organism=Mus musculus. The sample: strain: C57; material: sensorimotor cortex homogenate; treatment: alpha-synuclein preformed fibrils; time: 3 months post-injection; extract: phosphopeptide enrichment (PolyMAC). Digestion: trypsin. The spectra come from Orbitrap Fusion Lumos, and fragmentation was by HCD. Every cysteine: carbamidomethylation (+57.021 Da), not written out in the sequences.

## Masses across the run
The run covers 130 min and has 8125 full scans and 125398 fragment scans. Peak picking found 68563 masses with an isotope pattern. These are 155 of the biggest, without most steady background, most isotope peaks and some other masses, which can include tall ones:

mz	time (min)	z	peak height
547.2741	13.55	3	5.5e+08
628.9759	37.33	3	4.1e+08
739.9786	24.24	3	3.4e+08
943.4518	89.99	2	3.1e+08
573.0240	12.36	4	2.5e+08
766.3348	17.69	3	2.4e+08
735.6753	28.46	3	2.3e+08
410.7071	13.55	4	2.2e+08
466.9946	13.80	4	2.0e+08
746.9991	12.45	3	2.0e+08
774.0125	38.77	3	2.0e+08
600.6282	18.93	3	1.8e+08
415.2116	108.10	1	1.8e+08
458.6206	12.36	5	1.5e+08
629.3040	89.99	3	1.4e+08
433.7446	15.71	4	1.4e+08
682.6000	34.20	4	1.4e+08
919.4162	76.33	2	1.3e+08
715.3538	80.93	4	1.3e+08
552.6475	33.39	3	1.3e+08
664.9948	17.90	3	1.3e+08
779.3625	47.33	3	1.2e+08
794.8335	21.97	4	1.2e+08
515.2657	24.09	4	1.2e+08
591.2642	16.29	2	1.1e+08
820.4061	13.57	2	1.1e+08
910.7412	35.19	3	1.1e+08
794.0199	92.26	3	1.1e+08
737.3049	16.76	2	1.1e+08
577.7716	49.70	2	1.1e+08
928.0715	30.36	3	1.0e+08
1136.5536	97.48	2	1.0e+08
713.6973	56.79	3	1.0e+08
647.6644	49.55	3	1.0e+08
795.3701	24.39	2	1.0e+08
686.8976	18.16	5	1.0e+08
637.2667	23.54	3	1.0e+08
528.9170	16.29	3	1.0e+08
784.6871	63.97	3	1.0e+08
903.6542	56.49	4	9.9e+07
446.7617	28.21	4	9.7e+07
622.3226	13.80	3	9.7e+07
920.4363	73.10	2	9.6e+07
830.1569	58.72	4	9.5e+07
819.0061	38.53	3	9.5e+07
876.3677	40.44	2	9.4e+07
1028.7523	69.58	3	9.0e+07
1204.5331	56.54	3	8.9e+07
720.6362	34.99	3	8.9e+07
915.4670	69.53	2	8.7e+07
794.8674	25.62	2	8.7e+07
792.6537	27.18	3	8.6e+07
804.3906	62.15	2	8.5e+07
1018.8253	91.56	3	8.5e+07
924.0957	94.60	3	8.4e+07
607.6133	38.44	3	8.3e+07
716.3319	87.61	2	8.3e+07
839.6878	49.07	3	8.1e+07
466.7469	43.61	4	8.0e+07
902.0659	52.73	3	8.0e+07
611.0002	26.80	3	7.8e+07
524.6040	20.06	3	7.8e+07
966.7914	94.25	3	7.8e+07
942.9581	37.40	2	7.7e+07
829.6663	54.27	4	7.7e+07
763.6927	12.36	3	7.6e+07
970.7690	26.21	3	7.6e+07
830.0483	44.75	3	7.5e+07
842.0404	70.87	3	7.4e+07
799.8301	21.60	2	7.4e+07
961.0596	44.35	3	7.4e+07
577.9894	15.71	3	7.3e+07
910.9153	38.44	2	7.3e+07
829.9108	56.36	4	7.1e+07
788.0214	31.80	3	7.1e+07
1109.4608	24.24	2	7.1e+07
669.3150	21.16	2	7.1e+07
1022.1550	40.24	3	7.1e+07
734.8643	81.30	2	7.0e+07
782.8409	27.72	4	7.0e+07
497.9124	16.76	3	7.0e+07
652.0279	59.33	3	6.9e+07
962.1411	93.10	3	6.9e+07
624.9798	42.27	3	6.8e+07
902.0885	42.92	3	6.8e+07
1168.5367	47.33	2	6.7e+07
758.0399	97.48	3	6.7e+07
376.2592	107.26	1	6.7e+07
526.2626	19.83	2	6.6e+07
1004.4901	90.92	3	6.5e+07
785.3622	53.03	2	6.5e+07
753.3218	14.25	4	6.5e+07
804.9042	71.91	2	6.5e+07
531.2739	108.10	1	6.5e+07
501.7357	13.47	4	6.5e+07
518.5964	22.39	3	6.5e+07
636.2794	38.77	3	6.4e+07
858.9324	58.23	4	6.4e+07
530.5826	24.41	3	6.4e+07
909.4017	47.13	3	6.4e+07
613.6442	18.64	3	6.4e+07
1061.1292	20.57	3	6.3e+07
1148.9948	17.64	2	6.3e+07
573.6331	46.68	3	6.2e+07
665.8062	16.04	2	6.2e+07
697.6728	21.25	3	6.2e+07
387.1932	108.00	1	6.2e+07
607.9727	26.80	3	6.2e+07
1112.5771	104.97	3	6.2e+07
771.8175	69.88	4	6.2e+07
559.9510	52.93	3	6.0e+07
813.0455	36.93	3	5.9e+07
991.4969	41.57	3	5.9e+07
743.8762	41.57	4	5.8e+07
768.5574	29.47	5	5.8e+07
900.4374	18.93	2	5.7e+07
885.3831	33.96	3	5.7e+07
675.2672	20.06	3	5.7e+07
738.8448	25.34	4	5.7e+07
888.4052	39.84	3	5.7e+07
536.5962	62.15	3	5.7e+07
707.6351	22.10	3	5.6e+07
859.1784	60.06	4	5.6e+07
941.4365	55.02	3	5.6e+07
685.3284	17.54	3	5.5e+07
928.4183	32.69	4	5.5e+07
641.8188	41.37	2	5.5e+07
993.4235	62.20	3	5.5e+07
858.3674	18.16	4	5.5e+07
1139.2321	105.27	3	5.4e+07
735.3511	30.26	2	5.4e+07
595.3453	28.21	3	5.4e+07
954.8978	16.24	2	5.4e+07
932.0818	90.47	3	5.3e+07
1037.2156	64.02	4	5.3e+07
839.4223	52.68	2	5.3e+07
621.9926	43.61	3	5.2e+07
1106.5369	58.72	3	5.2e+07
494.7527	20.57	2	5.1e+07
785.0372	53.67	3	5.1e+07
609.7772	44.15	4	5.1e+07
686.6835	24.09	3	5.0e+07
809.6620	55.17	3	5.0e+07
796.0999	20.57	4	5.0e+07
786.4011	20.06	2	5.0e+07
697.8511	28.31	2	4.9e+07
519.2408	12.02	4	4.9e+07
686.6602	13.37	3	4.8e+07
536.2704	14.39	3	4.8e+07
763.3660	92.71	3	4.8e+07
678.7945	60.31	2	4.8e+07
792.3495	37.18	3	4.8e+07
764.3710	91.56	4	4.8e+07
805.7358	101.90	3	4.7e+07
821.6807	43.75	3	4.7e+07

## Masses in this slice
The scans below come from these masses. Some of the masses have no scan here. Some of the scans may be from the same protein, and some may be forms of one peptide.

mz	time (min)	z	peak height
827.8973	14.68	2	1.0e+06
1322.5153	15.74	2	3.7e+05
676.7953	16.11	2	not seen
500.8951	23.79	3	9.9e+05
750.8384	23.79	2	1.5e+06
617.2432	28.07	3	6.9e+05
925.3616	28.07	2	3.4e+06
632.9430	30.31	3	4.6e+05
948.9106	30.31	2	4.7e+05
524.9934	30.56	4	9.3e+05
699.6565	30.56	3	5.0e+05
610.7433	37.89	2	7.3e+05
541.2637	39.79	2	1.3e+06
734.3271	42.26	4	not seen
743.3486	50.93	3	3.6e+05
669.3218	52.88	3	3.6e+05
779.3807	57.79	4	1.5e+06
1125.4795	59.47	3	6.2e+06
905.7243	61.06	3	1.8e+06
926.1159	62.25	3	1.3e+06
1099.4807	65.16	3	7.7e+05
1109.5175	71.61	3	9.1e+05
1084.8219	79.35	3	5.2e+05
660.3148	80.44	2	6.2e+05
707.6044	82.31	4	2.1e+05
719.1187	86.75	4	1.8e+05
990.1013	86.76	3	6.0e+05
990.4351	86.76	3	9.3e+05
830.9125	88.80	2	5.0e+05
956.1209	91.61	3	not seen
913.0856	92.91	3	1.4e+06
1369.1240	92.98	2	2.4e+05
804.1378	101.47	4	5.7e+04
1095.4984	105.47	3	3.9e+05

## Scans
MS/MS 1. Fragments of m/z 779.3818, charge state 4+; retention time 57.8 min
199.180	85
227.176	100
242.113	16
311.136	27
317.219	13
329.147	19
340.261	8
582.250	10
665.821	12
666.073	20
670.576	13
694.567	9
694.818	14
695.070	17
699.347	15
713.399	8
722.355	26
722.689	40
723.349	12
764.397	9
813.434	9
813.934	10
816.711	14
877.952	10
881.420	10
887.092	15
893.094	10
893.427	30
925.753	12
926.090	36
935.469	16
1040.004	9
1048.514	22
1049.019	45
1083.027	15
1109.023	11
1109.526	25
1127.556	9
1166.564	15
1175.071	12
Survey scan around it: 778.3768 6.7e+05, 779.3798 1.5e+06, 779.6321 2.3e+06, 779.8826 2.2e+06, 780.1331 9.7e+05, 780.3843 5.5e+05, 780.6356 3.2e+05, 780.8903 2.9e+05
Shortlist: {"LLLPGSSPSS[+79.9663]PEDEVKDREGEVTASHGLK": "85%", "another sequence or form": "15%"}
From: Protein furry homolog (Fry, E9Q8I9)
Fragment ions:
227.176: b2
199.180: a2
1049.019: y19 2+ isotope
926.090: y26 3+ isotope
1048.514: y19 2+
329.147: PGSS internal
695.070: y26 4+ 2nd isotope
935.469: y17 2+
242.113: PGS internal
699.347: y19 3+
1083.027: y20-H3PO4 2+
694.818: y26 4+ isotope
317.219: y3
1175.071: y22-H3PO4 2+
925.753: y26 3+
813.934: y15 2+ isotope
877.952: y16 2+
694.567: y26 4+
813.434: y15 2+
1040.004: y19-NH3 2+
340.261: b3
713.399: y7

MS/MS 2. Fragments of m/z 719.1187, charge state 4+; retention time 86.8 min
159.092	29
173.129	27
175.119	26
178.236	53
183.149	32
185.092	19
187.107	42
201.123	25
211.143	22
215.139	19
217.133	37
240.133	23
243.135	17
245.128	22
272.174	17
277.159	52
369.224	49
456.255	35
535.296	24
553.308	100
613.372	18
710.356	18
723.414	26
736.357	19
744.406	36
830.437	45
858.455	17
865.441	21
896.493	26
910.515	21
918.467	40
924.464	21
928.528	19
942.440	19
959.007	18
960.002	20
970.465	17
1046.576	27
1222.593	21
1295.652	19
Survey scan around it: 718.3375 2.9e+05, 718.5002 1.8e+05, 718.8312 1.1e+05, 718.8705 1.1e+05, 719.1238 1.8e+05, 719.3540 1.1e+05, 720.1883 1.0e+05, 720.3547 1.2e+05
Shortlist: {"KVSIANMLAWSS[+79.9663]ESIKKPMIVTSDR selected as M+2": "40%", "KVSIANMLAWSSES[+79.9663]IKKPMIVTSDR selected as M+2": "30%", "KVSIANMLAWS[+79.9663]SESIKKPMIVTSDR selected as M+2": "15%"}
From: Rho GTPase-activating protein 39 (Arhgap39, P59281)
Fragment ions (top candidate):
830.437: y15-H3PO4 2+
918.467: y8
744.406: b7
456.255: b9-NH3 2+
159.092: W immonium
1046.576: y9
175.119: y1
211.143: b2-NH3
910.515: b9-H2O
1222.593: y21 2+
928.528: b9
959.007: y17-H3PO4 2+
613.372: b6

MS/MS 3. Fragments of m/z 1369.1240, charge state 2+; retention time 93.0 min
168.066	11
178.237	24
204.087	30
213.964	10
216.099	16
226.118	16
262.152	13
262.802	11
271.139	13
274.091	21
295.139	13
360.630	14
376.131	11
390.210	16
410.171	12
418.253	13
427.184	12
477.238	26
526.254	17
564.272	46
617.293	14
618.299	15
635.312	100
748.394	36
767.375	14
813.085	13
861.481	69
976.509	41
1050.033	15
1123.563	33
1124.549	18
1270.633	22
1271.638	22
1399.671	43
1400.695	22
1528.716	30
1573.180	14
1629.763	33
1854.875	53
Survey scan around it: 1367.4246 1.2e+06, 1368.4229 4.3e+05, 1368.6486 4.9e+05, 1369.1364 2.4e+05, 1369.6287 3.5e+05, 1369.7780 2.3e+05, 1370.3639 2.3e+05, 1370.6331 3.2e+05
Shortlist: {"AAQSSVTAS[+79.9663]PQTEEFFDLIASSQSR": "65%", "AAQSS[+79.9663]VTASPQTEEFFDLIASSQSR": "15%", "AAQSSVT[+79.9663]ASPQTEEFFDLIASSQSR": "10%", "AAQS[+79.9663]SVTASPQTEEFFDLIASSQSR": "10%"}
From: G-protein-signaling modulator 1 (Gpsm1, Q6IR34)
Fragment ions (top candidate):
635.312: y6
861.481: y8
1854.875: y16
564.272: y5
1399.671: y12
976.509: y9
748.394: y7
1629.763: y14
1123.563: y10
1528.716: y13
477.238: y4
1271.638: y11 isotope
1270.633: y11
526.254: b6-H2O
216.099: QS internal
390.210: y3
226.118: PQ internal
617.293: y6-H2O
271.139: b3
262.152: y2
410.171: FFD internal

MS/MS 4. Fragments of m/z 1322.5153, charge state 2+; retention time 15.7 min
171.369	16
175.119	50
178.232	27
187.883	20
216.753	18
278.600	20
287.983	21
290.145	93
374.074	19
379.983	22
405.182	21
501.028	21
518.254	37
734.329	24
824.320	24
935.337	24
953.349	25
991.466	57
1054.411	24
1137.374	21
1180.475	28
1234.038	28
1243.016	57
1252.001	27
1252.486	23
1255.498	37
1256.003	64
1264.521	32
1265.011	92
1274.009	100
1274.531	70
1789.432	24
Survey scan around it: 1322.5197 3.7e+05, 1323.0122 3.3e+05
Shortlist: {"EGEAAGGDHETES[+79.9663]TSDKETDIDDR": "45%", "EGEAAGGDHETESTS[+79.9663]DKETDIDDR": "25%", "EGEAAGGDHETEST[+79.9663]SDKETDIDDR": "10%", "EGEAAGGDHET[+79.9663]ESTSDKETDIDDR": "5%"}
From: Phosphatidate cytidylyltransferase 1 (Cds1, P98191)
Fragment ions (top candidate):
290.145: y2
991.466: y8
175.119: y1
518.254: y4
1180.475: y22-H3PO4 2+
953.349: b10
1054.411: b11
935.337: b10-H2O
824.320: b9
734.329: y6
1252.486: b13-H3PO4

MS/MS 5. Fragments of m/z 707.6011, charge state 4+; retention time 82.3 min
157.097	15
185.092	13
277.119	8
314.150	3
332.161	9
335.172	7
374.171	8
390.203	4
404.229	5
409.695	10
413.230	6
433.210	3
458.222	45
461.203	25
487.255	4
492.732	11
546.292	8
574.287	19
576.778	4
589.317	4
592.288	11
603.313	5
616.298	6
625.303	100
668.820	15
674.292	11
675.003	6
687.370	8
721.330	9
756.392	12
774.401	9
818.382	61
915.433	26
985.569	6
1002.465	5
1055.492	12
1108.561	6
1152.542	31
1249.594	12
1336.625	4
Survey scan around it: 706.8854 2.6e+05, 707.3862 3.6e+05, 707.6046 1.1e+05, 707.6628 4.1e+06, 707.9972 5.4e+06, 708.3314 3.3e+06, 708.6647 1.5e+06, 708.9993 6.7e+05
Shortlist: unidentified

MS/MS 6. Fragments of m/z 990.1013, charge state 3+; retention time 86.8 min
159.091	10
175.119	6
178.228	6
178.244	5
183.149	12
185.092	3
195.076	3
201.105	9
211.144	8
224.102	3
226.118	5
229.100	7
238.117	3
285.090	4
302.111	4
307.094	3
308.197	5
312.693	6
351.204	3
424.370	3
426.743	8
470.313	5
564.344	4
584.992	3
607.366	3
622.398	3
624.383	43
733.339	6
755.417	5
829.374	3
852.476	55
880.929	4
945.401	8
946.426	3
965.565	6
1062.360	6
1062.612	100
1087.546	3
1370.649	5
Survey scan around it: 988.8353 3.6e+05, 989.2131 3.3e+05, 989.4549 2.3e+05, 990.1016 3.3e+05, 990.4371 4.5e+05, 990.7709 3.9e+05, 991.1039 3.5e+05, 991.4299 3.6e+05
Shortlist: {"GS[+79.9663]WDSQQDGSGYESDGAVPLPMPGPVVR": "25%", "GSWDS[+79.9663]QQDGSGYESDGAVPLPMPGPVVR": "25%", "GSWDSQQDGSGYES[+79.9663]DGAVPLPMPGPVVR": "20%", "GSWDSQQDGS[+79.9663]GYESDGAVPLPMPGPVVR": "15%", "another sequence or form": "15%"}
From: Rho GTPase-activating protein 39 (Arhgap39, P59281), if the peptide is right
Fragment ions (top candidate):
1062.612: y10
852.476: y8
624.383: y6
183.149: PL-CO internal
159.091: W immonium
201.105: PM-CO internal
211.144: PL internal
426.743: y8 2+
229.100: PM internal
175.119: y1
312.693: y6 2+
965.565: y9
308.197: PLP internal
470.313: y4
755.417: y7
302.111: WD internal
607.366: y6-NH3
351.204: PGPV internal

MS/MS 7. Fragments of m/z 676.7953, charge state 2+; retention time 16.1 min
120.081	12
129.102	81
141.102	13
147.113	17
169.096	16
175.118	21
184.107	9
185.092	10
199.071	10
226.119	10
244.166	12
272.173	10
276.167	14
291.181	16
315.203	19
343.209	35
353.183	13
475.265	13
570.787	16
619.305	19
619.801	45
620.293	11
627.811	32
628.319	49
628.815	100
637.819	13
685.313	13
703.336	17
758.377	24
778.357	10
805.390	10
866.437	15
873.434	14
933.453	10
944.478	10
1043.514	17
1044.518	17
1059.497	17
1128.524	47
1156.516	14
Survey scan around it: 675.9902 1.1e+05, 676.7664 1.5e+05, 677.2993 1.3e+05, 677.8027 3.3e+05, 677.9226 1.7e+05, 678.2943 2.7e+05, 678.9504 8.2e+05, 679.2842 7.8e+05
Shortlist: {"KPS[+79.9663]SDSQPSSPR": "40%", "KPSS[+79.9663]DSQPSSPR": "30%", "another sequence or form": "30%"}
From: Rho GTPase-activating protein 39 (Arhgap39, P59281), if the peptide is right
Fragment ions (top candidate):
628.319: precursor-H3PO4 2+ isotope
627.811: precursor-H3PO4 2+
758.377: y7
175.118: y1
272.173: y2

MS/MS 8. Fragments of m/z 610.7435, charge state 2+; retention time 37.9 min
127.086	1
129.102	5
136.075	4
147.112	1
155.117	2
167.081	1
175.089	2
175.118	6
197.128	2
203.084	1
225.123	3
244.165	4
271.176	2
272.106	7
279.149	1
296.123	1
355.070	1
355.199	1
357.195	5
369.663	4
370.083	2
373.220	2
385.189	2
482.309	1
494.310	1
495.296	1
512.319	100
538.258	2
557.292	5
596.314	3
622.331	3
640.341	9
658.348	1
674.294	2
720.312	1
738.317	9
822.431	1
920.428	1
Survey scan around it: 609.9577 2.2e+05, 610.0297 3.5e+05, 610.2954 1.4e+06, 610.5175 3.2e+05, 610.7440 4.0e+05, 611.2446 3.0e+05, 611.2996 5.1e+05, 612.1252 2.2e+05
Shortlist: {"AMS[+79.9663]IPTS[+79.9663]PTR": "90%", "AMS[+79.9663]IPT[+79.9663]SPTR": "10%"}
From: Corticotropin-releasing factor receptor 1 (Crhr1, P35347) (or a close relative)
Fragment ions (top candidate):
640.341: y6-H3PO4
738.317: y6
272.106: b3-H3PO4
175.118: y1
369.663: y6 2+
175.089: a2
385.189: b4-H3PO4
373.220: y3
370.083: b3
203.084: b2
920.428: y8-H3PO4
720.312: y6-H2O

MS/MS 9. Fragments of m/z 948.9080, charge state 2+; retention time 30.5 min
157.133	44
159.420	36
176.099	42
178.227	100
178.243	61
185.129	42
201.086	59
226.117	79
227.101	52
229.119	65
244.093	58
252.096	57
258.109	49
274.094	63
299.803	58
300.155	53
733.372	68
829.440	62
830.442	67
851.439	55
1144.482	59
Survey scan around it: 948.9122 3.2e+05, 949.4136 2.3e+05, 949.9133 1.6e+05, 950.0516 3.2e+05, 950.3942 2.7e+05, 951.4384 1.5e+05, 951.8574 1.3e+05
Shortlist: {"ALDIDS[+79.9663]DEEPEAKEQK": "60%", "another sequence or form": "40%"}
From: Rho guanine nucleotide exchange factor 26 (Arhgef26, D3YYY8), if the peptide is right
Fragment ions:
829.440: y7
300.155: b3
157.133: a2
185.129: b2

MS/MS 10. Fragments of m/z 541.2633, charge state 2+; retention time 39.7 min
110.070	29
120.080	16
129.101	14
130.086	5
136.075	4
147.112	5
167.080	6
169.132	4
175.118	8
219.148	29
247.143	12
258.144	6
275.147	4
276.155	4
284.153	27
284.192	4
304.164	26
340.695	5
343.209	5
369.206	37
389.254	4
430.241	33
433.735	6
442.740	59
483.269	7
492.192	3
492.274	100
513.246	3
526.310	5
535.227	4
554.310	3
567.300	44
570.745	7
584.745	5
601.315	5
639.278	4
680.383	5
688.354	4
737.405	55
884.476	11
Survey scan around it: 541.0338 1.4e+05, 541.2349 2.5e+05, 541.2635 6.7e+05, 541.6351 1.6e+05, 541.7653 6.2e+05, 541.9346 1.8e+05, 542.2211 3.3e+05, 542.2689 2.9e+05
Shortlist: {"VFGLHSVS[+79.9663]R": "60%", "VFGLHS[+79.9663]VSR": "40%"}
From: Dihydropyrimidinase-related protein 1 (Crmp1, P97427)
Fragment ions (top candidate):
492.274: precursor-H3PO4 2+
442.740: y8-H3PO4 2+
737.405: y7-H3PO4
567.300: y5-H3PO4
369.206: y7-H3PO4 2+
430.241: y4-H3PO4
110.070: H immonium
219.148: a2
284.153: y5-H3PO4 2+
304.164: b3
120.080: F immonium
247.143: b2
884.476: y8-H3PO4
175.118: y1
340.695: y6-H3PO4 2+
343.209: y3-H3PO4
526.310: a5
680.383: y6-H3PO4
554.310: b5

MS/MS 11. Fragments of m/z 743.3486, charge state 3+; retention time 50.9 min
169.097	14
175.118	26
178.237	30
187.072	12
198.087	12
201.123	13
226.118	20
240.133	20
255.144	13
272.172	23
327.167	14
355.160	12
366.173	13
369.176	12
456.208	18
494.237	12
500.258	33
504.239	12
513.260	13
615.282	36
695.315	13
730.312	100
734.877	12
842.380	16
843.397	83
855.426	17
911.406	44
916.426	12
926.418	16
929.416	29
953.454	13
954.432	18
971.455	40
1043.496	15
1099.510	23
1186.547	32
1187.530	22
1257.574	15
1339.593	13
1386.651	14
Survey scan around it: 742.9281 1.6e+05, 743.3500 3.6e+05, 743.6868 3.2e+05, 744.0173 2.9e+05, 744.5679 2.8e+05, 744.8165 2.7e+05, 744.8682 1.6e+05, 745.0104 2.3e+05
Shortlist: {"N[+0.9840]LHQSNFSLSGAQIDDNNPR": "95%"}
From: Dihydropyrimidinase-related protein 1 (Crmp1, P97427)
Fragment ions:
730.312: y6
843.397: y7
911.406: b8-H2O
971.455: y8
615.282: y5
500.258: y4
1186.547: b11
929.416: b8
175.118: y1
1099.510: y10
272.172: y2
954.432: y8-NH3
456.208: b8-H2O 2+
842.380: b7
1257.574: b12
1386.651: y13
255.144: y2-NH3
366.173: b3
201.123: a2
695.315: b6
953.454: y8-H2O
494.237: b4

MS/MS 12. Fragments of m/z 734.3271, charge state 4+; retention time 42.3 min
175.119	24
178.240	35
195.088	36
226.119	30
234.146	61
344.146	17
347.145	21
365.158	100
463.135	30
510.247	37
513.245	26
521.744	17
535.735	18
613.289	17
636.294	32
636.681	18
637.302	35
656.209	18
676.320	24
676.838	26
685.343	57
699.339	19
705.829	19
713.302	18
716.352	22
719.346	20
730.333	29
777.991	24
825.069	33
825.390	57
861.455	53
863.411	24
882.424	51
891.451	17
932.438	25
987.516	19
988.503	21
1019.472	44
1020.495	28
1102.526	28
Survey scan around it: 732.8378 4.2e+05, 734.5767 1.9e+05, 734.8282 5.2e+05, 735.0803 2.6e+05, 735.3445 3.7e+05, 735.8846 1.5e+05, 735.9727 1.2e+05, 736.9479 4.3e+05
Shortlist: {"HGST[+79.9663]PPGDNKDVEDSSVIHYDDAAISK": "50%", "HGS[+79.9663]TPPGDNKDVEDSSVIHYDDAAISK": "35%"}
From: Chromodomain-helicase-DNA-binding protein 5 (Chd5, A2A8L1)
Fragment ions (top candidate):
365.158: b4-H3PO4
234.146: y2
825.390: y15 2+
882.424: y8
510.247: y9 2+
195.088: b2
463.135: b4
932.438: y17 2+
344.146: DVE internal

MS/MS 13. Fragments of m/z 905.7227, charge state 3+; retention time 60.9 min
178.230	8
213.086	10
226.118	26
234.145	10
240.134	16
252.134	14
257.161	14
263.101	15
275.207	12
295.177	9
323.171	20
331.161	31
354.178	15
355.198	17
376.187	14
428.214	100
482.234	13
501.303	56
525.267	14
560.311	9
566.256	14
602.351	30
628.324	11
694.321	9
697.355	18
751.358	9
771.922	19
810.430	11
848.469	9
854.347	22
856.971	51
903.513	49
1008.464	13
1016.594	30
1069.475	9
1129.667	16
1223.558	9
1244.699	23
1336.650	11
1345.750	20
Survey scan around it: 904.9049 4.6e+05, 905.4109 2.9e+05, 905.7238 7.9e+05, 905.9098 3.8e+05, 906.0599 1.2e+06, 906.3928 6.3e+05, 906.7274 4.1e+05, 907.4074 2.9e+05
Shortlist: {"VDLAGS[+79.9663]PEQEASGLPDPQQQCPPGAS": "85%", "another sequence or form": "15%"}
From: G-protein-signaling modulator 1 (Gpsm1, Q6IR34)
Fragment ions:
428.214: y5
331.161: y4
226.118: PGA internal
323.171: PPGA internal
355.198: SGLP internal
354.178: PQQ internal
566.256: PDPQQ internal
252.134: PPG internal
525.267: b6-H3PO4
482.234: PQQQ internal
1008.464: b10-H3PO4
1336.650: b14-H3PO4
1069.475: y10
1223.558: b13-H3PO4
751.358: b8-H3PO4

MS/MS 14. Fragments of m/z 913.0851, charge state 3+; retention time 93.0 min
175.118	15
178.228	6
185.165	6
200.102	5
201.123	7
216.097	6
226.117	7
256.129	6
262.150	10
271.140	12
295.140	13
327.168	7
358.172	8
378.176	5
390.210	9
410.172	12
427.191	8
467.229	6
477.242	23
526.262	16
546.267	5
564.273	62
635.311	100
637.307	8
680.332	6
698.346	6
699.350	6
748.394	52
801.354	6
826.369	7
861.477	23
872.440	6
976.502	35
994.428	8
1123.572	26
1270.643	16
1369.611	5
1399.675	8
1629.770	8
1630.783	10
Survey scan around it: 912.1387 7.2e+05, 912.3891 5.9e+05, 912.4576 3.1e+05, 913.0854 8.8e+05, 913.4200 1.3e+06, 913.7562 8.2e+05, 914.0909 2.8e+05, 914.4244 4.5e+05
Shortlist: {"AAQSSVTAS[+79.9663]PQTEEFFDLIASSQSR": "70%", "AAQSS[+79.9663]VTASPQTEEFFDLIASSQSR": "20%", "AAQSSVT[+79.9663]ASPQTEEFFDLIASSQSR": "5%"}
From: G-protein-signaling modulator 1 (Gpsm1, Q6IR34)
Fragment ions (top candidate):
635.311: y6
564.273: y5
748.394: y7
976.502: y9
1123.572: y10
477.242: y4
861.477: y8
526.262: b6-H2O
1270.643: y11
175.118: y1
410.172: FFD internal
271.140: b3
262.150: y2
1630.783: y14 isotope
390.210: y3
1629.770: y14
1399.675: y12
427.191: b5-H2O
358.172: b4
327.168: PQT internal
226.117: PQ internal
201.123: VT internal
216.097: QS internal
698.346: b8-H2O
1369.611: b14-H3PO4
200.102: AQ internal
546.267: y5-H2O

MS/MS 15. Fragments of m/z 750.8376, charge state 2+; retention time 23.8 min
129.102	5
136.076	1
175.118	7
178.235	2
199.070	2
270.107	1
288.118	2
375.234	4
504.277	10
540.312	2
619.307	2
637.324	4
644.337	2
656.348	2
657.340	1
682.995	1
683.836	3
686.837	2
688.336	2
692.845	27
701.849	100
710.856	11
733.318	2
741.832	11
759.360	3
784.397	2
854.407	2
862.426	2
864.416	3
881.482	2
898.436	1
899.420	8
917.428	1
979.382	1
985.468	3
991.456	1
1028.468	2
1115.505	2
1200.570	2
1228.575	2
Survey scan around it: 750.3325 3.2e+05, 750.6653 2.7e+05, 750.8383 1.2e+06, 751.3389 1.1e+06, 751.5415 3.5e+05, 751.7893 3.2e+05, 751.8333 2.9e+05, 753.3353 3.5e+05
Shortlist: {"ESALSRAS[+79.9663]DESLR": "98%"}
From: Sodium-dependent phosphate transporter 2 (Slc20a2, Q80UP8)
Fragment ions:
701.849: precursor-H3PO4 2+
741.832: precursor-H2O 2+
504.277: y4
899.420: b9-H3PO4
175.118: y1
375.234: y3
637.324: y12-H3PO4 2+
759.360: y7-H3PO4
619.307: y5
1028.468: b10-H3PO4
784.397: b8-H3PO4
1228.575: b12-H3PO4
199.070: b2-H2O
1115.505: b11-H3PO4
288.118: b3
644.337: b6
270.107: b3-H2O
979.382: b9-H2O

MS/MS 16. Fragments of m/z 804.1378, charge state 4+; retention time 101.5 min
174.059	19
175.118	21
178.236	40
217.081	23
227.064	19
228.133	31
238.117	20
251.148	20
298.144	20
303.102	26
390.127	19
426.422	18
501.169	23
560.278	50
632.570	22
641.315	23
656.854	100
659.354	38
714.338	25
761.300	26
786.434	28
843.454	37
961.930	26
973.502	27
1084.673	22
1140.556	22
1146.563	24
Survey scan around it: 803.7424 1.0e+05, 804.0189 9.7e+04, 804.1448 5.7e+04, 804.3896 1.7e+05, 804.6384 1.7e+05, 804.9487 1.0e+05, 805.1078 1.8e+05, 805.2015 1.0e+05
Shortlist: {"[+42.0106]-MESELEALAPRPAS[+79.9663]PAEPPFQALVEAAGGR": "90%"}
From: Uncharacterized protein C2orf72 homolog (Q9CYS6)
Fragment ions:
656.854: y13 2+
560.278: y6
659.354: y7
843.454: y9
761.300: b6
303.102: b2
217.081: ES internal
501.169: b4-H2O
175.118: y1
174.059: b1
390.127: b3

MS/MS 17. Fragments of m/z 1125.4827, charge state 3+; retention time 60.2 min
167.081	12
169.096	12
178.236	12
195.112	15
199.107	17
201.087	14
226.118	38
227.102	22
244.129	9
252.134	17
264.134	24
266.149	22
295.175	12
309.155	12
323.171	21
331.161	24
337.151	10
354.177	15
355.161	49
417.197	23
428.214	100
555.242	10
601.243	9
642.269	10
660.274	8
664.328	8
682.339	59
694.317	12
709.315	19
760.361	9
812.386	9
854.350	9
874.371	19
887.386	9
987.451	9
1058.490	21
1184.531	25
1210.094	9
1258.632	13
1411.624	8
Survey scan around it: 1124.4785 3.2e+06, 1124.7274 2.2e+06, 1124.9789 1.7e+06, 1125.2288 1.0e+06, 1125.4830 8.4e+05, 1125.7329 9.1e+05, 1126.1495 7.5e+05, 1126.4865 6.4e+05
Shortlist: {"MDEQRVDLAGS[+79.9663]PEQEASGLPDPQQQCPPGAS": "55%", "MDEQRVDLAGSPEQEAS[+79.9663]GLPDPQQQCPPGAS": "5%", "another sequence or form": "40%"}
From: G-protein-signaling modulator 1 (Gpsm1, Q6IR34), if the peptide is right
Fragment ions (top candidate):
428.214: y5
355.161: PEQ internal
226.118: PGA internal
1184.531: b11-H3PO4
331.161: y4
323.171: PPGA internal
1058.490: b9
874.371: b7
252.134: PPG internal
354.177: PQQ internal
694.317: PDPQQQ internal
555.242: PEQEA internal
642.269: b5-H2O
337.151: PEQ-H2O internal
987.451: b8
660.274: b5

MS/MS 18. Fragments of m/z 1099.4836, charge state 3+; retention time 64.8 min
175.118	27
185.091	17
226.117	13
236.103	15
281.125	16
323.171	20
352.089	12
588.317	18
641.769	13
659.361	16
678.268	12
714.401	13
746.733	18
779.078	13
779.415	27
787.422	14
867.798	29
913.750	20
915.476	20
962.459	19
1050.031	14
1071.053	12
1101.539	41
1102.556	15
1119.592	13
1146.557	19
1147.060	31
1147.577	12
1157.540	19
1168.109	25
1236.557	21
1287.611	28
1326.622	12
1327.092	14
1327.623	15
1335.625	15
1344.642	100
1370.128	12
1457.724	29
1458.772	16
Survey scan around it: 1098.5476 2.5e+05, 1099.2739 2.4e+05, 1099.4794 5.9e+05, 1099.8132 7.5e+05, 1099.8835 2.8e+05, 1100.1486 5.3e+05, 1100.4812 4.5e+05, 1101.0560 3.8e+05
Shortlist: {"SSTPSS[+79.9663]PTGTSSTDSGGQHLGWGEQQGQWLR": "45%", "SST[+79.9663]PSSPTGTSSTDSGGQHLGWGEQQGQWLR": "20%", "SS[+79.9663]TPSSPTGTSSTDSGGQHLGWGEQQGQWLR": "10%", "SSTPS[+79.9663]SPTGTSSTDSGGQHLGWGEQQGQWLR": "5%", "another sequence or form": "20%"}
From: Phosphorylase b kinase regulatory subunit alpha, liver isoform (Phka2, Q8BWJ3), if the peptide is right
Fragment ions (top candidate):
1344.642: y11
1101.539: y9
1457.724: y12
1287.611: y10
175.118: y1
1236.557: y23 2+
915.476: y7
1157.540: y21 2+
962.459: y17 2+
185.091: PS internal
659.361: y5
1335.625: y25 2+
1327.623: y11-NH3
787.422: y6
1327.092: y25-NH3 2+
1370.128: y26-H3PO4 2+
1326.622: y11-H2O
352.089: PSS[+79.9663] internal

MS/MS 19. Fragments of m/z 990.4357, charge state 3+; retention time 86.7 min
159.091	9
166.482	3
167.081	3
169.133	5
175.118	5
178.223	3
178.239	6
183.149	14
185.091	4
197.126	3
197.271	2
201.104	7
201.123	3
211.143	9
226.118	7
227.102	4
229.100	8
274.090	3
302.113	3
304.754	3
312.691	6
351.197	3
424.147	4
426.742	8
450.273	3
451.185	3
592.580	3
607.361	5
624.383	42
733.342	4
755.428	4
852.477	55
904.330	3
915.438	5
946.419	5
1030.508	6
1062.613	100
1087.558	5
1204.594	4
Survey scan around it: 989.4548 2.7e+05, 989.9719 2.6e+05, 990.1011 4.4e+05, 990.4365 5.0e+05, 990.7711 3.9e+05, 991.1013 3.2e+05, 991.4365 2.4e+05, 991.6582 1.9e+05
Shortlist: {"GSWDSQQDGSGYES[+79.9663]DGAVPLPMPGPVVR selected as M+1": "20%", "GSWDSQQDGS[+79.9663]GYESDGAVPLPMPGPVVR selected as M+1": "15%", "GSWDSQQDGSGY[+79.9663]ESDGAVPLPMPGPVVR selected as M+1": "15%", "GS[+79.9663]WDSQQDGSGYESDGAVPLPMPGPVVR selected as M+1": "5%", "another sequence or form": "45%"}
From: Rho GTPase-activating protein 39 (Arhgap39, P59281), if the peptide is right
Fragment ions (top candidate):
1062.613: y10
852.477: y8
624.383: y6
183.149: PL-CO internal
159.091: W immonium
211.143: PL internal
229.100: PM internal
426.742: y8 2+
201.104: PM-CO internal
312.691: y6 2+
175.118: y1
607.361: y6-NH3
755.428: y7
904.330: b8
450.273: PGPVV internal
302.113: WD internal

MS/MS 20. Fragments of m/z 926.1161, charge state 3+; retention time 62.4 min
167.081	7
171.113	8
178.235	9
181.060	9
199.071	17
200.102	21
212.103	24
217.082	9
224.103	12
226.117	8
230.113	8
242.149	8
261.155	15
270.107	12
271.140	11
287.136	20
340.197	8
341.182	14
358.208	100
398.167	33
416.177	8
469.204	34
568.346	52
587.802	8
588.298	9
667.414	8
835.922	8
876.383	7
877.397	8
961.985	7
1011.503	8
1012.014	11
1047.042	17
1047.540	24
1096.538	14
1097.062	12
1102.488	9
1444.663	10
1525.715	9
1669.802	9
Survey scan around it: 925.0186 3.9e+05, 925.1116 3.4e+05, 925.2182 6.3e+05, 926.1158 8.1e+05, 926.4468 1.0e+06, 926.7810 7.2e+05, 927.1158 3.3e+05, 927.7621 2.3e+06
Shortlist: {"ESAQAVAVALS[+79.9663]PKESSEDTEVPLPNK": "75%", "another sequence or form": "25%"}
From: Protein SON (Son, Q9QX47), if the peptide is right
Fragment ions:
358.208: y3
568.346: y5
469.204: b5-H2O
398.167: b4-H2O
1047.540: y20-H3PO4 2+ isotope
212.103: PN internal
200.102: AQ internal
287.136: SAQ internal
199.071: b2-H2O
1047.042: y20-H3PO4 2+
261.155: y2
341.182: y3-NH3
270.107: b3-H2O
271.140: AQA internal
1444.663: y13
217.082: b2
242.149: AVA internal
416.177: b4
171.113: AV internal
340.197: y3-H2O
667.414: y6
961.985: y18-H3PO4 2+

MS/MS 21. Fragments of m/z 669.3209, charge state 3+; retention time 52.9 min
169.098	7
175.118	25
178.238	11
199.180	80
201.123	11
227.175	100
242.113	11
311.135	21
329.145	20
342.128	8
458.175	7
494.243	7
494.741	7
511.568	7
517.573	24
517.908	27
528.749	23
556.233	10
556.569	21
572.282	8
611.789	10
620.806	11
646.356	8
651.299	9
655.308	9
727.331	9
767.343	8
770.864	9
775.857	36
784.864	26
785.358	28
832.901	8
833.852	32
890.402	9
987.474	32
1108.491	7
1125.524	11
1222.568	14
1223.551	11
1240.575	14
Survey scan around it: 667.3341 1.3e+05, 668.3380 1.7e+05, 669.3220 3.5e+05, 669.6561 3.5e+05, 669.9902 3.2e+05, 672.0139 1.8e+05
Compared with scan 1, this peptide measures about 1108.56 Da lighter. The peaks in common include that scan's b2. Shifted by that mass, divided by the ion's charge: scan 1's y19 2+ to 494.243 (y8 2+ here), y26 3+ to 556.233 (y15 3+ here).
Shortlist: {"LLLPGSSPSS[+79.9663]PEDEVKDR": "85%", "another sequence or form": "15%"}
From: Protein furry homolog (Fry, E9Q8I9)
Fragment ions:
227.175: b2
199.180: a2
833.852: y15 2+
987.474: y8
784.864: y15-H3PO4 2+
175.118: y1
528.749: y9-H3PO4 2+
329.145: PGSS internal
1240.575: y11-H3PO4
242.113: PGS internal
556.233: y15 3+
890.402: y16 2+
342.128: PED internal
646.356: y5
494.741: y8 2+ isotope
494.243: y8 2+

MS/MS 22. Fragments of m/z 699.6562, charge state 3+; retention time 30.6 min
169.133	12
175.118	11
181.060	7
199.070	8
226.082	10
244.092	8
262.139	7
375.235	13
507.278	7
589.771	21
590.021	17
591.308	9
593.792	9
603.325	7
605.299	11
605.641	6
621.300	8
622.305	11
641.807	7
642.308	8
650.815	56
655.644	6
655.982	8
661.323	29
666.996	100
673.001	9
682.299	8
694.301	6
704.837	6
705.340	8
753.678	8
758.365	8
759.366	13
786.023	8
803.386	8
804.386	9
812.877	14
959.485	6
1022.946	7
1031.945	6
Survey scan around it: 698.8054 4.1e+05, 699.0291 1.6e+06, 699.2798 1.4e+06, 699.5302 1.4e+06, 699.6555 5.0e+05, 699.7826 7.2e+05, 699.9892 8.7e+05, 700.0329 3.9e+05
Shortlist: {"NAHS[+79.9663]RLESYRPDTDLSR": "85%", "NAHSRLES[+79.9663]YRPDTDLSR": "5%"}
From: Cyclin-Y (Ccny, Q8BGU5)
Fragment ions (top candidate):
666.996: precursor-H3PO4 3+
812.877: b14-H3PO4 2+
375.235: y3
605.299: y10 2+
175.118: y1
591.308: y5
705.340: b12-H3PO4 2+ isotope
803.386: y7
704.837: b12-H3PO4 2+
959.485: y8

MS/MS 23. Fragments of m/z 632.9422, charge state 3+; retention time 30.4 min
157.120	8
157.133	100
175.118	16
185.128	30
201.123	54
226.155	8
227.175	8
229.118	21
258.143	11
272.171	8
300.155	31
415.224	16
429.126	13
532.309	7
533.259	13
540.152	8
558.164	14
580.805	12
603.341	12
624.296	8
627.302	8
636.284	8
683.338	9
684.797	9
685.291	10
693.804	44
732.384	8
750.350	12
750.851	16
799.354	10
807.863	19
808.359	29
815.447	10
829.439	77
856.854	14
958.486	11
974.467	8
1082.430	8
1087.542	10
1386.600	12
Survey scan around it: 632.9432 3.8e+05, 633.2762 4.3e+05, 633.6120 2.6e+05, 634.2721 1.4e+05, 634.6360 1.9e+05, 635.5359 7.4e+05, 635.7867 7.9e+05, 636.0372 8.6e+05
Shortlist: {"ALDIDS[+79.9663]DEEPEAKEQK": "99%"}
From: Rho guanine nucleotide exchange factor 26 (Arhgef26, D3YYY8)
Fragment ions:
157.133: a2
829.439: y7
201.123: LD-CO internal
693.804: y12-H3PO4 2+
300.155: b3
185.128: b2
808.359: y14-H3PO4 2+ isotope
229.118: LD internal
807.863: y14-H3PO4 2+
415.224: y7 2+
750.851: y13-H3PO4 2+ isotope
856.854: y14 2+
603.341: y5
1386.600: y12-H3PO4
750.350: y13-H3PO4 2+
258.143: y2-NH3
958.486: y8
1087.542: y9
683.338: PEAKEQ internal
636.284: y11-H3PO4 2+
732.384: y6
532.309: y4

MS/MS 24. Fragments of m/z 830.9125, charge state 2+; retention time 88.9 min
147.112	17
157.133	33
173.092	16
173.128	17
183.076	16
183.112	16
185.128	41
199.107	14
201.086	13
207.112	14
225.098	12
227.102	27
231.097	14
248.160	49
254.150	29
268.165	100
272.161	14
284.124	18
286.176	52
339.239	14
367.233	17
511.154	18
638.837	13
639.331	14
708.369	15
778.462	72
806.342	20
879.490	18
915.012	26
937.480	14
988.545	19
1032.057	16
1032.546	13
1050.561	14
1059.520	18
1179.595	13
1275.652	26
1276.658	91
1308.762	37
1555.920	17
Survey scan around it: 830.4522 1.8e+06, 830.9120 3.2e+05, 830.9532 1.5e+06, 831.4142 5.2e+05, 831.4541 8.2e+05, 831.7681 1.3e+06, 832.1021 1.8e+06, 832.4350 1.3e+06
Shortlist: {"LSAIEIDIPVVS[+79.9663]HST": "25%", "LSAIEIDIPVVSHS[+79.9663]T": "25%", "LSAIEIDIPVVSHST[+79.9663]": "10%", "another sequence or form": "40%"}
From: Claudin-12 (Cldn12, Q9ET43), if the peptide is right
Fragment ions (top candidate):
254.150: b3-H2O
806.342: y7
511.154: y4
173.128: a2
367.233: b4-H2O
183.112: b2-H2O
708.369: y7-H3PO4
272.161: b3

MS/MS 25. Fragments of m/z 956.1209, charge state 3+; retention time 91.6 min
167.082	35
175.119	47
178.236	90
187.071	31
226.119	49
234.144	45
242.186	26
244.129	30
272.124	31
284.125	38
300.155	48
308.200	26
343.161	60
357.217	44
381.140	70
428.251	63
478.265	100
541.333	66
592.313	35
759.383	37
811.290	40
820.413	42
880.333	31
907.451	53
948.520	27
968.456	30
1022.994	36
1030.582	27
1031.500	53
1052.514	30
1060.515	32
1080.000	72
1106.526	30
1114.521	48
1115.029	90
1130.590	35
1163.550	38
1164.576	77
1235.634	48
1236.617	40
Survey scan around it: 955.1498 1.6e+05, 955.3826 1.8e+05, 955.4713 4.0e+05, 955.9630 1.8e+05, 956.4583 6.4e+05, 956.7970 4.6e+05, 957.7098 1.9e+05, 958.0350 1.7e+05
Shortlist: {"IKDALPS[+79.9663]PGEWEDLASEKDINPFSK": "99%"}
From: Ncoa7 protein (Ncoa7, B9EIW5)
Fragment ions:
478.265: y4
1115.029: y20-H3PO4 2+ isotope
1164.576: y10
541.333: b5
428.251: b4
343.161: DIN internal
1031.500: y18 2+
300.155: DAL internal
1235.634: y11
1114.521: y20-H3PO4 2+
234.144: y2
357.217: b3
820.413: y7
284.125: PGE internal
1022.994: y18-NH3 2+
592.313: y5
1060.515: y9-NH3
187.071: DA internal
244.129: KD internal
948.520: y8
242.186: b2

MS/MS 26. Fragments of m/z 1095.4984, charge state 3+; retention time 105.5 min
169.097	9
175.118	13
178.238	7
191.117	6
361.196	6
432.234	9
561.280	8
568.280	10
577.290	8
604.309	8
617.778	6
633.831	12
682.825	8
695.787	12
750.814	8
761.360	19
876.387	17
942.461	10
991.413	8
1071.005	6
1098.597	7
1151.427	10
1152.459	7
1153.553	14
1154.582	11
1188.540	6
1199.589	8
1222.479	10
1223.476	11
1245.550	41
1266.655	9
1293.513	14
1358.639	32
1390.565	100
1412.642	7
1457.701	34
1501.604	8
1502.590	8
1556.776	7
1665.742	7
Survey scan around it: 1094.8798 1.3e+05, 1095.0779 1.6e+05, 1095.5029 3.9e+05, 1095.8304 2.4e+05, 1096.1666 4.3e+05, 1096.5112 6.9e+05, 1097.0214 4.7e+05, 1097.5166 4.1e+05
Shortlist: {"GVSPPPS[+79.9663]PFFSAILAAFQPAACDDAEEAWR": "40%", "GVS[+79.9663]PPPSPFFSAILAAFQPAACDDAEEAWR": "35%", "GVSPPPSPFFS[+79.9663]AILAAFQPAACDDAEEAWR": "10%"}
From: Protein furry homolog (Fry, E9Q8I9)
Fragment ions (top candidate):
1390.565: y12
761.360: y6
876.387: y7
1153.553: b12-H3PO4
1293.513: y11
175.118: y1
695.787: y12 2+
1223.476: y10 isotope
1222.479: y10
1151.427: y9
432.234: y3
169.097: PA internal
1266.655: b13-H3PO4
750.814: y13-H2O 2+
561.280: y4
991.413: y8
604.309: b7-H3PO4
1501.604: y13-NH3
361.196: y2

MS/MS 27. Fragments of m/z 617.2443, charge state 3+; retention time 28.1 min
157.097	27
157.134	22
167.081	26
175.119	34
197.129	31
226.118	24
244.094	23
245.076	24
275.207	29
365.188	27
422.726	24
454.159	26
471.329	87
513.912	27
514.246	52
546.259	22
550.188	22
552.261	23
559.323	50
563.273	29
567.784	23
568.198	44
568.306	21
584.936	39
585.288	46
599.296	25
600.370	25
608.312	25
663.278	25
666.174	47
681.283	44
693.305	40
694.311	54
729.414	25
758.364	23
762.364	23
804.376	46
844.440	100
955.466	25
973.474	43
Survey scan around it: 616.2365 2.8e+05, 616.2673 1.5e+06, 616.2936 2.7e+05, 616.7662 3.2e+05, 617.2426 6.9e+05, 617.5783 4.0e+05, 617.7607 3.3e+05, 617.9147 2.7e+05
Shortlist: {"GGS[+79.9663]S[+79.9663]GEELEDEEPVKK": "99%"}
From: Hepatoma-derived growth factor-related protein 2 (Hdgfl2, Q3UMU9)
Fragment ions:
844.440: y7
471.329: y4
666.174: b7-H3PO4
973.474: y8
275.207: y2
608.312: y10 2+
729.414: y6
599.296: y10-H2O 2+
600.370: y5
955.466: y8-H2O
422.726: y7 2+

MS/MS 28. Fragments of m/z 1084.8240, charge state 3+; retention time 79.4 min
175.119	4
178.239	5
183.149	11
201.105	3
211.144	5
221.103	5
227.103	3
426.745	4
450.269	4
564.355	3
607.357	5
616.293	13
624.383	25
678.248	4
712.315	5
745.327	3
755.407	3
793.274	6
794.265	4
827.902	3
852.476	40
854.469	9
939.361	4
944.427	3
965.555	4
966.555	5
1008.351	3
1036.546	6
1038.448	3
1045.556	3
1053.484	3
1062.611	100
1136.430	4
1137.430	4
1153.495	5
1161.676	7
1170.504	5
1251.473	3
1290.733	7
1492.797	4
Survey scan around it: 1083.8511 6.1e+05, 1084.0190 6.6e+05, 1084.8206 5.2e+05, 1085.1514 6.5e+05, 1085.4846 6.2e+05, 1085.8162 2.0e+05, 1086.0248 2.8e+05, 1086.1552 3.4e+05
Shortlist: {"QRGS[+79.9663]WDSQQDGSGYESDGAVPLPMPGPVVR": "80%", "QRGSWDS[+79.9663]QQDGSGYESDGAVPLPMPGPVVR": "10%", "another sequence or form": "10%"}
From: Rho GTPase-activating protein 39 (Arhgap39, P59281)
Fragment ions (top candidate):
1062.611: y10
852.476: y8
624.383: y6
183.149: PL-CO internal
1161.676: y11
712.315: b6-H3PO4
211.144: PL internal
607.357: y6-NH3
966.555: y9 isotope
965.555: y9
426.745: y8 2+
450.269: PGPVV internal
175.119: y1
1008.351: b8-NH3

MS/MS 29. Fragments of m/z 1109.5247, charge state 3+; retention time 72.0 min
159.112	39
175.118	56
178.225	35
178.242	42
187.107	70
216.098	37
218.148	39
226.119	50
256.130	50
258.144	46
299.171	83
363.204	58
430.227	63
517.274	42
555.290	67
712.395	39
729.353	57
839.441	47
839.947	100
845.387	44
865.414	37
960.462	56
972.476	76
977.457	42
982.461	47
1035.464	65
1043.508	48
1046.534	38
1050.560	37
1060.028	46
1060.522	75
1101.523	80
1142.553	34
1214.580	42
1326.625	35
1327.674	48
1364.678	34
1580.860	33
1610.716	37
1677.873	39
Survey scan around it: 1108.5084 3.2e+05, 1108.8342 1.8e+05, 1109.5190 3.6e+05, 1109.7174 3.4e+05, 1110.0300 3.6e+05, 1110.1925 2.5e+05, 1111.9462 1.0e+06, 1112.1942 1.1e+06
Shortlist: {"ATTLVTSKEDTSSCS[+79.9663]PPGVLLEKDYEVYR selected as M+1": "55%", "ATTLVTSKEDTSS[+79.9663]CSPPGVLLEKDYEVYR selected as M+1": "10%", "ATTLVTSKEDTS[+79.9663]SCSPPGVLLEKDYEVYR selected as M+1": "10%", "ATTLVTSKEDT[+79.9663]SSCSPPGVLLEKDYEVYR selected as M+1": "5%", "another sequence or form": "20%"}
From: Rho GTPase-activating protein 39 (Arhgap39, P59281)
Fragment ions (top candidate):
839.947: y14 2+ isotope
1101.523: y8
972.476: y7
729.353: y5
175.118: y1
256.130: b3-H2O
1327.674: y10
839.441: y14 2+
1677.873: y14
1046.534: b10
1326.625: y22 2+
1580.860: y13

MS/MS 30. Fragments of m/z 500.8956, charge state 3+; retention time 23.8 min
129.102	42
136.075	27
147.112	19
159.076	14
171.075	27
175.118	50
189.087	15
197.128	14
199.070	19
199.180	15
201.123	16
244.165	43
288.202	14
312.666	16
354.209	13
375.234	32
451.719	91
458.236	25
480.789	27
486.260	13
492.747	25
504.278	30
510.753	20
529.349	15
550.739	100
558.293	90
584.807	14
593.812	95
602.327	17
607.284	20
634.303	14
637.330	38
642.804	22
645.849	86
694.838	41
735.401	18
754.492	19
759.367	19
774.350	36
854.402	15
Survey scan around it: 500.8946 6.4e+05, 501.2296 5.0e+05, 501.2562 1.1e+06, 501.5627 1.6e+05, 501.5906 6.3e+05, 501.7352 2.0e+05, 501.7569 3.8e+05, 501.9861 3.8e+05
The same neutral mass as scan 15, in a different charge state and at about the same time. Recurring here: scan 15's y1, y3 and y4.
Shortlist: {"ESALSRAS[+79.9663]DESLR": "95%"}
From: Sodium-dependent phosphate transporter 2 (Slc20a2, Q80UP8)
Fragment ions:
550.739: y9 2+
593.812: y11-H3PO4 2+
558.293: y10-H3PO4 2+
175.118: y1
637.330: y12-H3PO4 2+
375.234: y3
504.278: y4
458.236: y8-H3PO4 2+
642.804: y11 2+
607.284: y10 2+
199.070: b2-H2O
759.367: y7-H3PO4
201.123: LS internal
189.087: a2
159.076: SA internal
288.202: y2
486.260: y4-H2O

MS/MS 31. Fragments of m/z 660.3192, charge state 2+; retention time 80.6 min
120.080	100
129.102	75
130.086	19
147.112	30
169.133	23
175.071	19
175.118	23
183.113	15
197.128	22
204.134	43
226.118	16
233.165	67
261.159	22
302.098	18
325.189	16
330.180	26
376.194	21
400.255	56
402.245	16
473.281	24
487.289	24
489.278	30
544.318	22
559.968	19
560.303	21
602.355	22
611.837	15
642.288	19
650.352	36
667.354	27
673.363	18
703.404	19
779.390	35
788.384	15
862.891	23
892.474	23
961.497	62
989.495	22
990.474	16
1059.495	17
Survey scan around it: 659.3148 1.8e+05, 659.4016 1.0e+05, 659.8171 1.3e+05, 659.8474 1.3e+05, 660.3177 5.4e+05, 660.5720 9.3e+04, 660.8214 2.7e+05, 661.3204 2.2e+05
Shortlist: {"FLS[+79.9663]LEYSPVGK": "99%"}
From: Rho GTPase-activating protein 39 (Arhgap39, P59281)
Fragment ions:
120.080: F immonium
129.102: y1-H2O
233.165: a2
961.497: y9-H3PO4
400.255: y4
204.134: y2
650.352: y6
779.390: y7
147.112: y1
330.180: b3-H3PO4
487.289: y5
169.133: PV-CO internal
892.474: y8
261.159: b2
197.128: PV internal
130.086: y1-NH3

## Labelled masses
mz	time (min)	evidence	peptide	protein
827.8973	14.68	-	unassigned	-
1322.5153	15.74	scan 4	EGEAAGGDHETES[+79.9663]TSDKETDIDDR (site uncertain)	Cds1
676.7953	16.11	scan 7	KPS[+79.9663]SDSQPSSPR (only a guess)	Arhgap39, if the peptide is right
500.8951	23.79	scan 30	ESALSRAS[+79.9663]DESLR	Slc20a2
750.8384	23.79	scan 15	ESALSRAS[+79.9663]DESLR	Slc20a2
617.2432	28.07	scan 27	GGS[+79.9663]S[+79.9663]GEELEDEEPVKK	Hdgfl2
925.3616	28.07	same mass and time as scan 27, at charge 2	GGS[+79.9663]S[+79.9663]GEELEDEEPVKK	Hdgfl2
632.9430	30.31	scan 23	ALDIDS[+79.9663]DEEPEAKEQK	Arhgef26
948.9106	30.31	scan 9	ALDIDS[+79.9663]DEEPEAKEQK (uncertain)	Arhgef26, if the peptide is right
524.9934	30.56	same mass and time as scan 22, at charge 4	NAHS[+79.9663]RLESYRPDTDLSR (site uncertain)	Ccny
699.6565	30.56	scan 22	NAHS[+79.9663]RLESYRPDTDLSR (site uncertain)	Ccny
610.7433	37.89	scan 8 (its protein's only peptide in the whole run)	AMS[+79.9663]IPTS[+79.9663]PTR (site uncertain)	Crhr1 (or a close relative) (rests on one peptide)
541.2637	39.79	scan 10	VFGLHSVS[+79.9663]R (site uncertain)	Crmp1
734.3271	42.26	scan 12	HGST[+79.9663]PPGDNKDVEDSSVIHYDDAAISK (site uncertain)	Chd5
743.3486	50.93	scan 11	N[+0.9840]LHQSNFSLSGAQIDDNNPR	Crmp1
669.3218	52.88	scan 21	LLLPGSSPSS[+79.9663]PEDEVKDR	Fry
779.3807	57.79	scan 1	LLLPGSSPSS[+79.9663]PEDEVKDREGEVTASHGLK	Fry
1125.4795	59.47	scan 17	MDEQRVDLAGS[+79.9663]PEQEASGLPDPQQQCPPGAS (uncertain)	Gpsm1, if the peptide is right
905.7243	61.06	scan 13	VDLAGS[+79.9663]PEQEASGLPDPQQQCPPGAS	Gpsm1
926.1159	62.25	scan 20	ESAQAVAVALS[+79.9663]PKESSEDTEVPLPNK (uncertain)	Son, if the peptide is right
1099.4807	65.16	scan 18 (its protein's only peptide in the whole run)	SSTPSS[+79.9663]PTGTSSTDSGGQHLGWGEQQGQWLR (only a guess)	Phka2, if the peptide is right (rests on one peptide)
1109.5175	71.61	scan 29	ATTLVTSKEDTSSCS[+79.9663]PPGVLLEKDYEVYR selected as M+1 (site uncertain)	Arhgap39
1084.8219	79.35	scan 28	QRGS[+79.9663]WDSQQDGSGYESDGAVPLPMPGPVVR (site uncertain)	Arhgap39
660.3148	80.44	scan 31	FLS[+79.9663]LEYSPVGK	Arhgap39
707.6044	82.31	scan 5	unassigned	-
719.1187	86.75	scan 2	KVSIANMLAWSS[+79.9663]ESIKKPMIVTSDR selected as M+2 (site uncertain)	Arhgap39
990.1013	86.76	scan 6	GS[+79.9663]WDSQQDGSGYESDGAVPLPMPGPVVR (only a guess)	Arhgap39, if the peptide is right
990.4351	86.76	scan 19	GSWDSQQDGSGYES[+79.9663]DGAVPLPMPGPVVR selected as M+1 (only a guess)	Arhgap39, if the peptide is right
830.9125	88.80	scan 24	LSAIEIDIPVVS[+79.9663]HST (only a guess)	Cldn12, if the peptide is right
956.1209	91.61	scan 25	IKDALPS[+79.9663]PGEWEDLASEKDINPFSK	Ncoa7
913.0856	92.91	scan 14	AAQSSVTAS[+79.9663]PQTEEFFDLIASSQSR (site uncertain)	Gpsm1
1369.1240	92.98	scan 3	AAQSSVTAS[+79.9663]PQTEEFFDLIASSQSR (site uncertain)	Gpsm1
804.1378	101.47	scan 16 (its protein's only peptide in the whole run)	[+42.0106]-MESELEALAPRPAS[+79.9663]PAEPPFQALVEAAGGR	Uncharacterized protein C2orf72 homolog (Q9CYS6) (rests on one peptide)
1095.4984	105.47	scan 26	GVSPPPS[+79.9663]PFFSAILAAFQPAACDDAEEAWR (site uncertain)	Fry

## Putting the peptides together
- Scans 1, 21 and 26: 3 peptides of Protein furry homolog (Fry, E9Q8I9). These scans cover residues 1374-1402 and 2663-2692 of its 3020 residues.
- Scans 2, 28, 29 and 31: 4 peptides of Rho GTPase-activating protein 39 (Arhgap39, P59281). These scans cover residues 155-183, 378-388, 565-594 and 706-730 of its 1107 residues. Scans 6, 7 and 19 may belong here too.
- Scans 3, 13 and 14: 2 peptides of G-protein-signaling modulator 1 (Gpsm1, Q6IR34). These scans cover residues 535-559 and 648-673 of its 673 residues. Scan 17 may belong here too.
- Scans 10 and 11: 2 peptides of Dihydropyrimidinase-related protein 1 (Crmp1, P97427). These scans cover residues 488-496 and 533-552 of its 572 residues.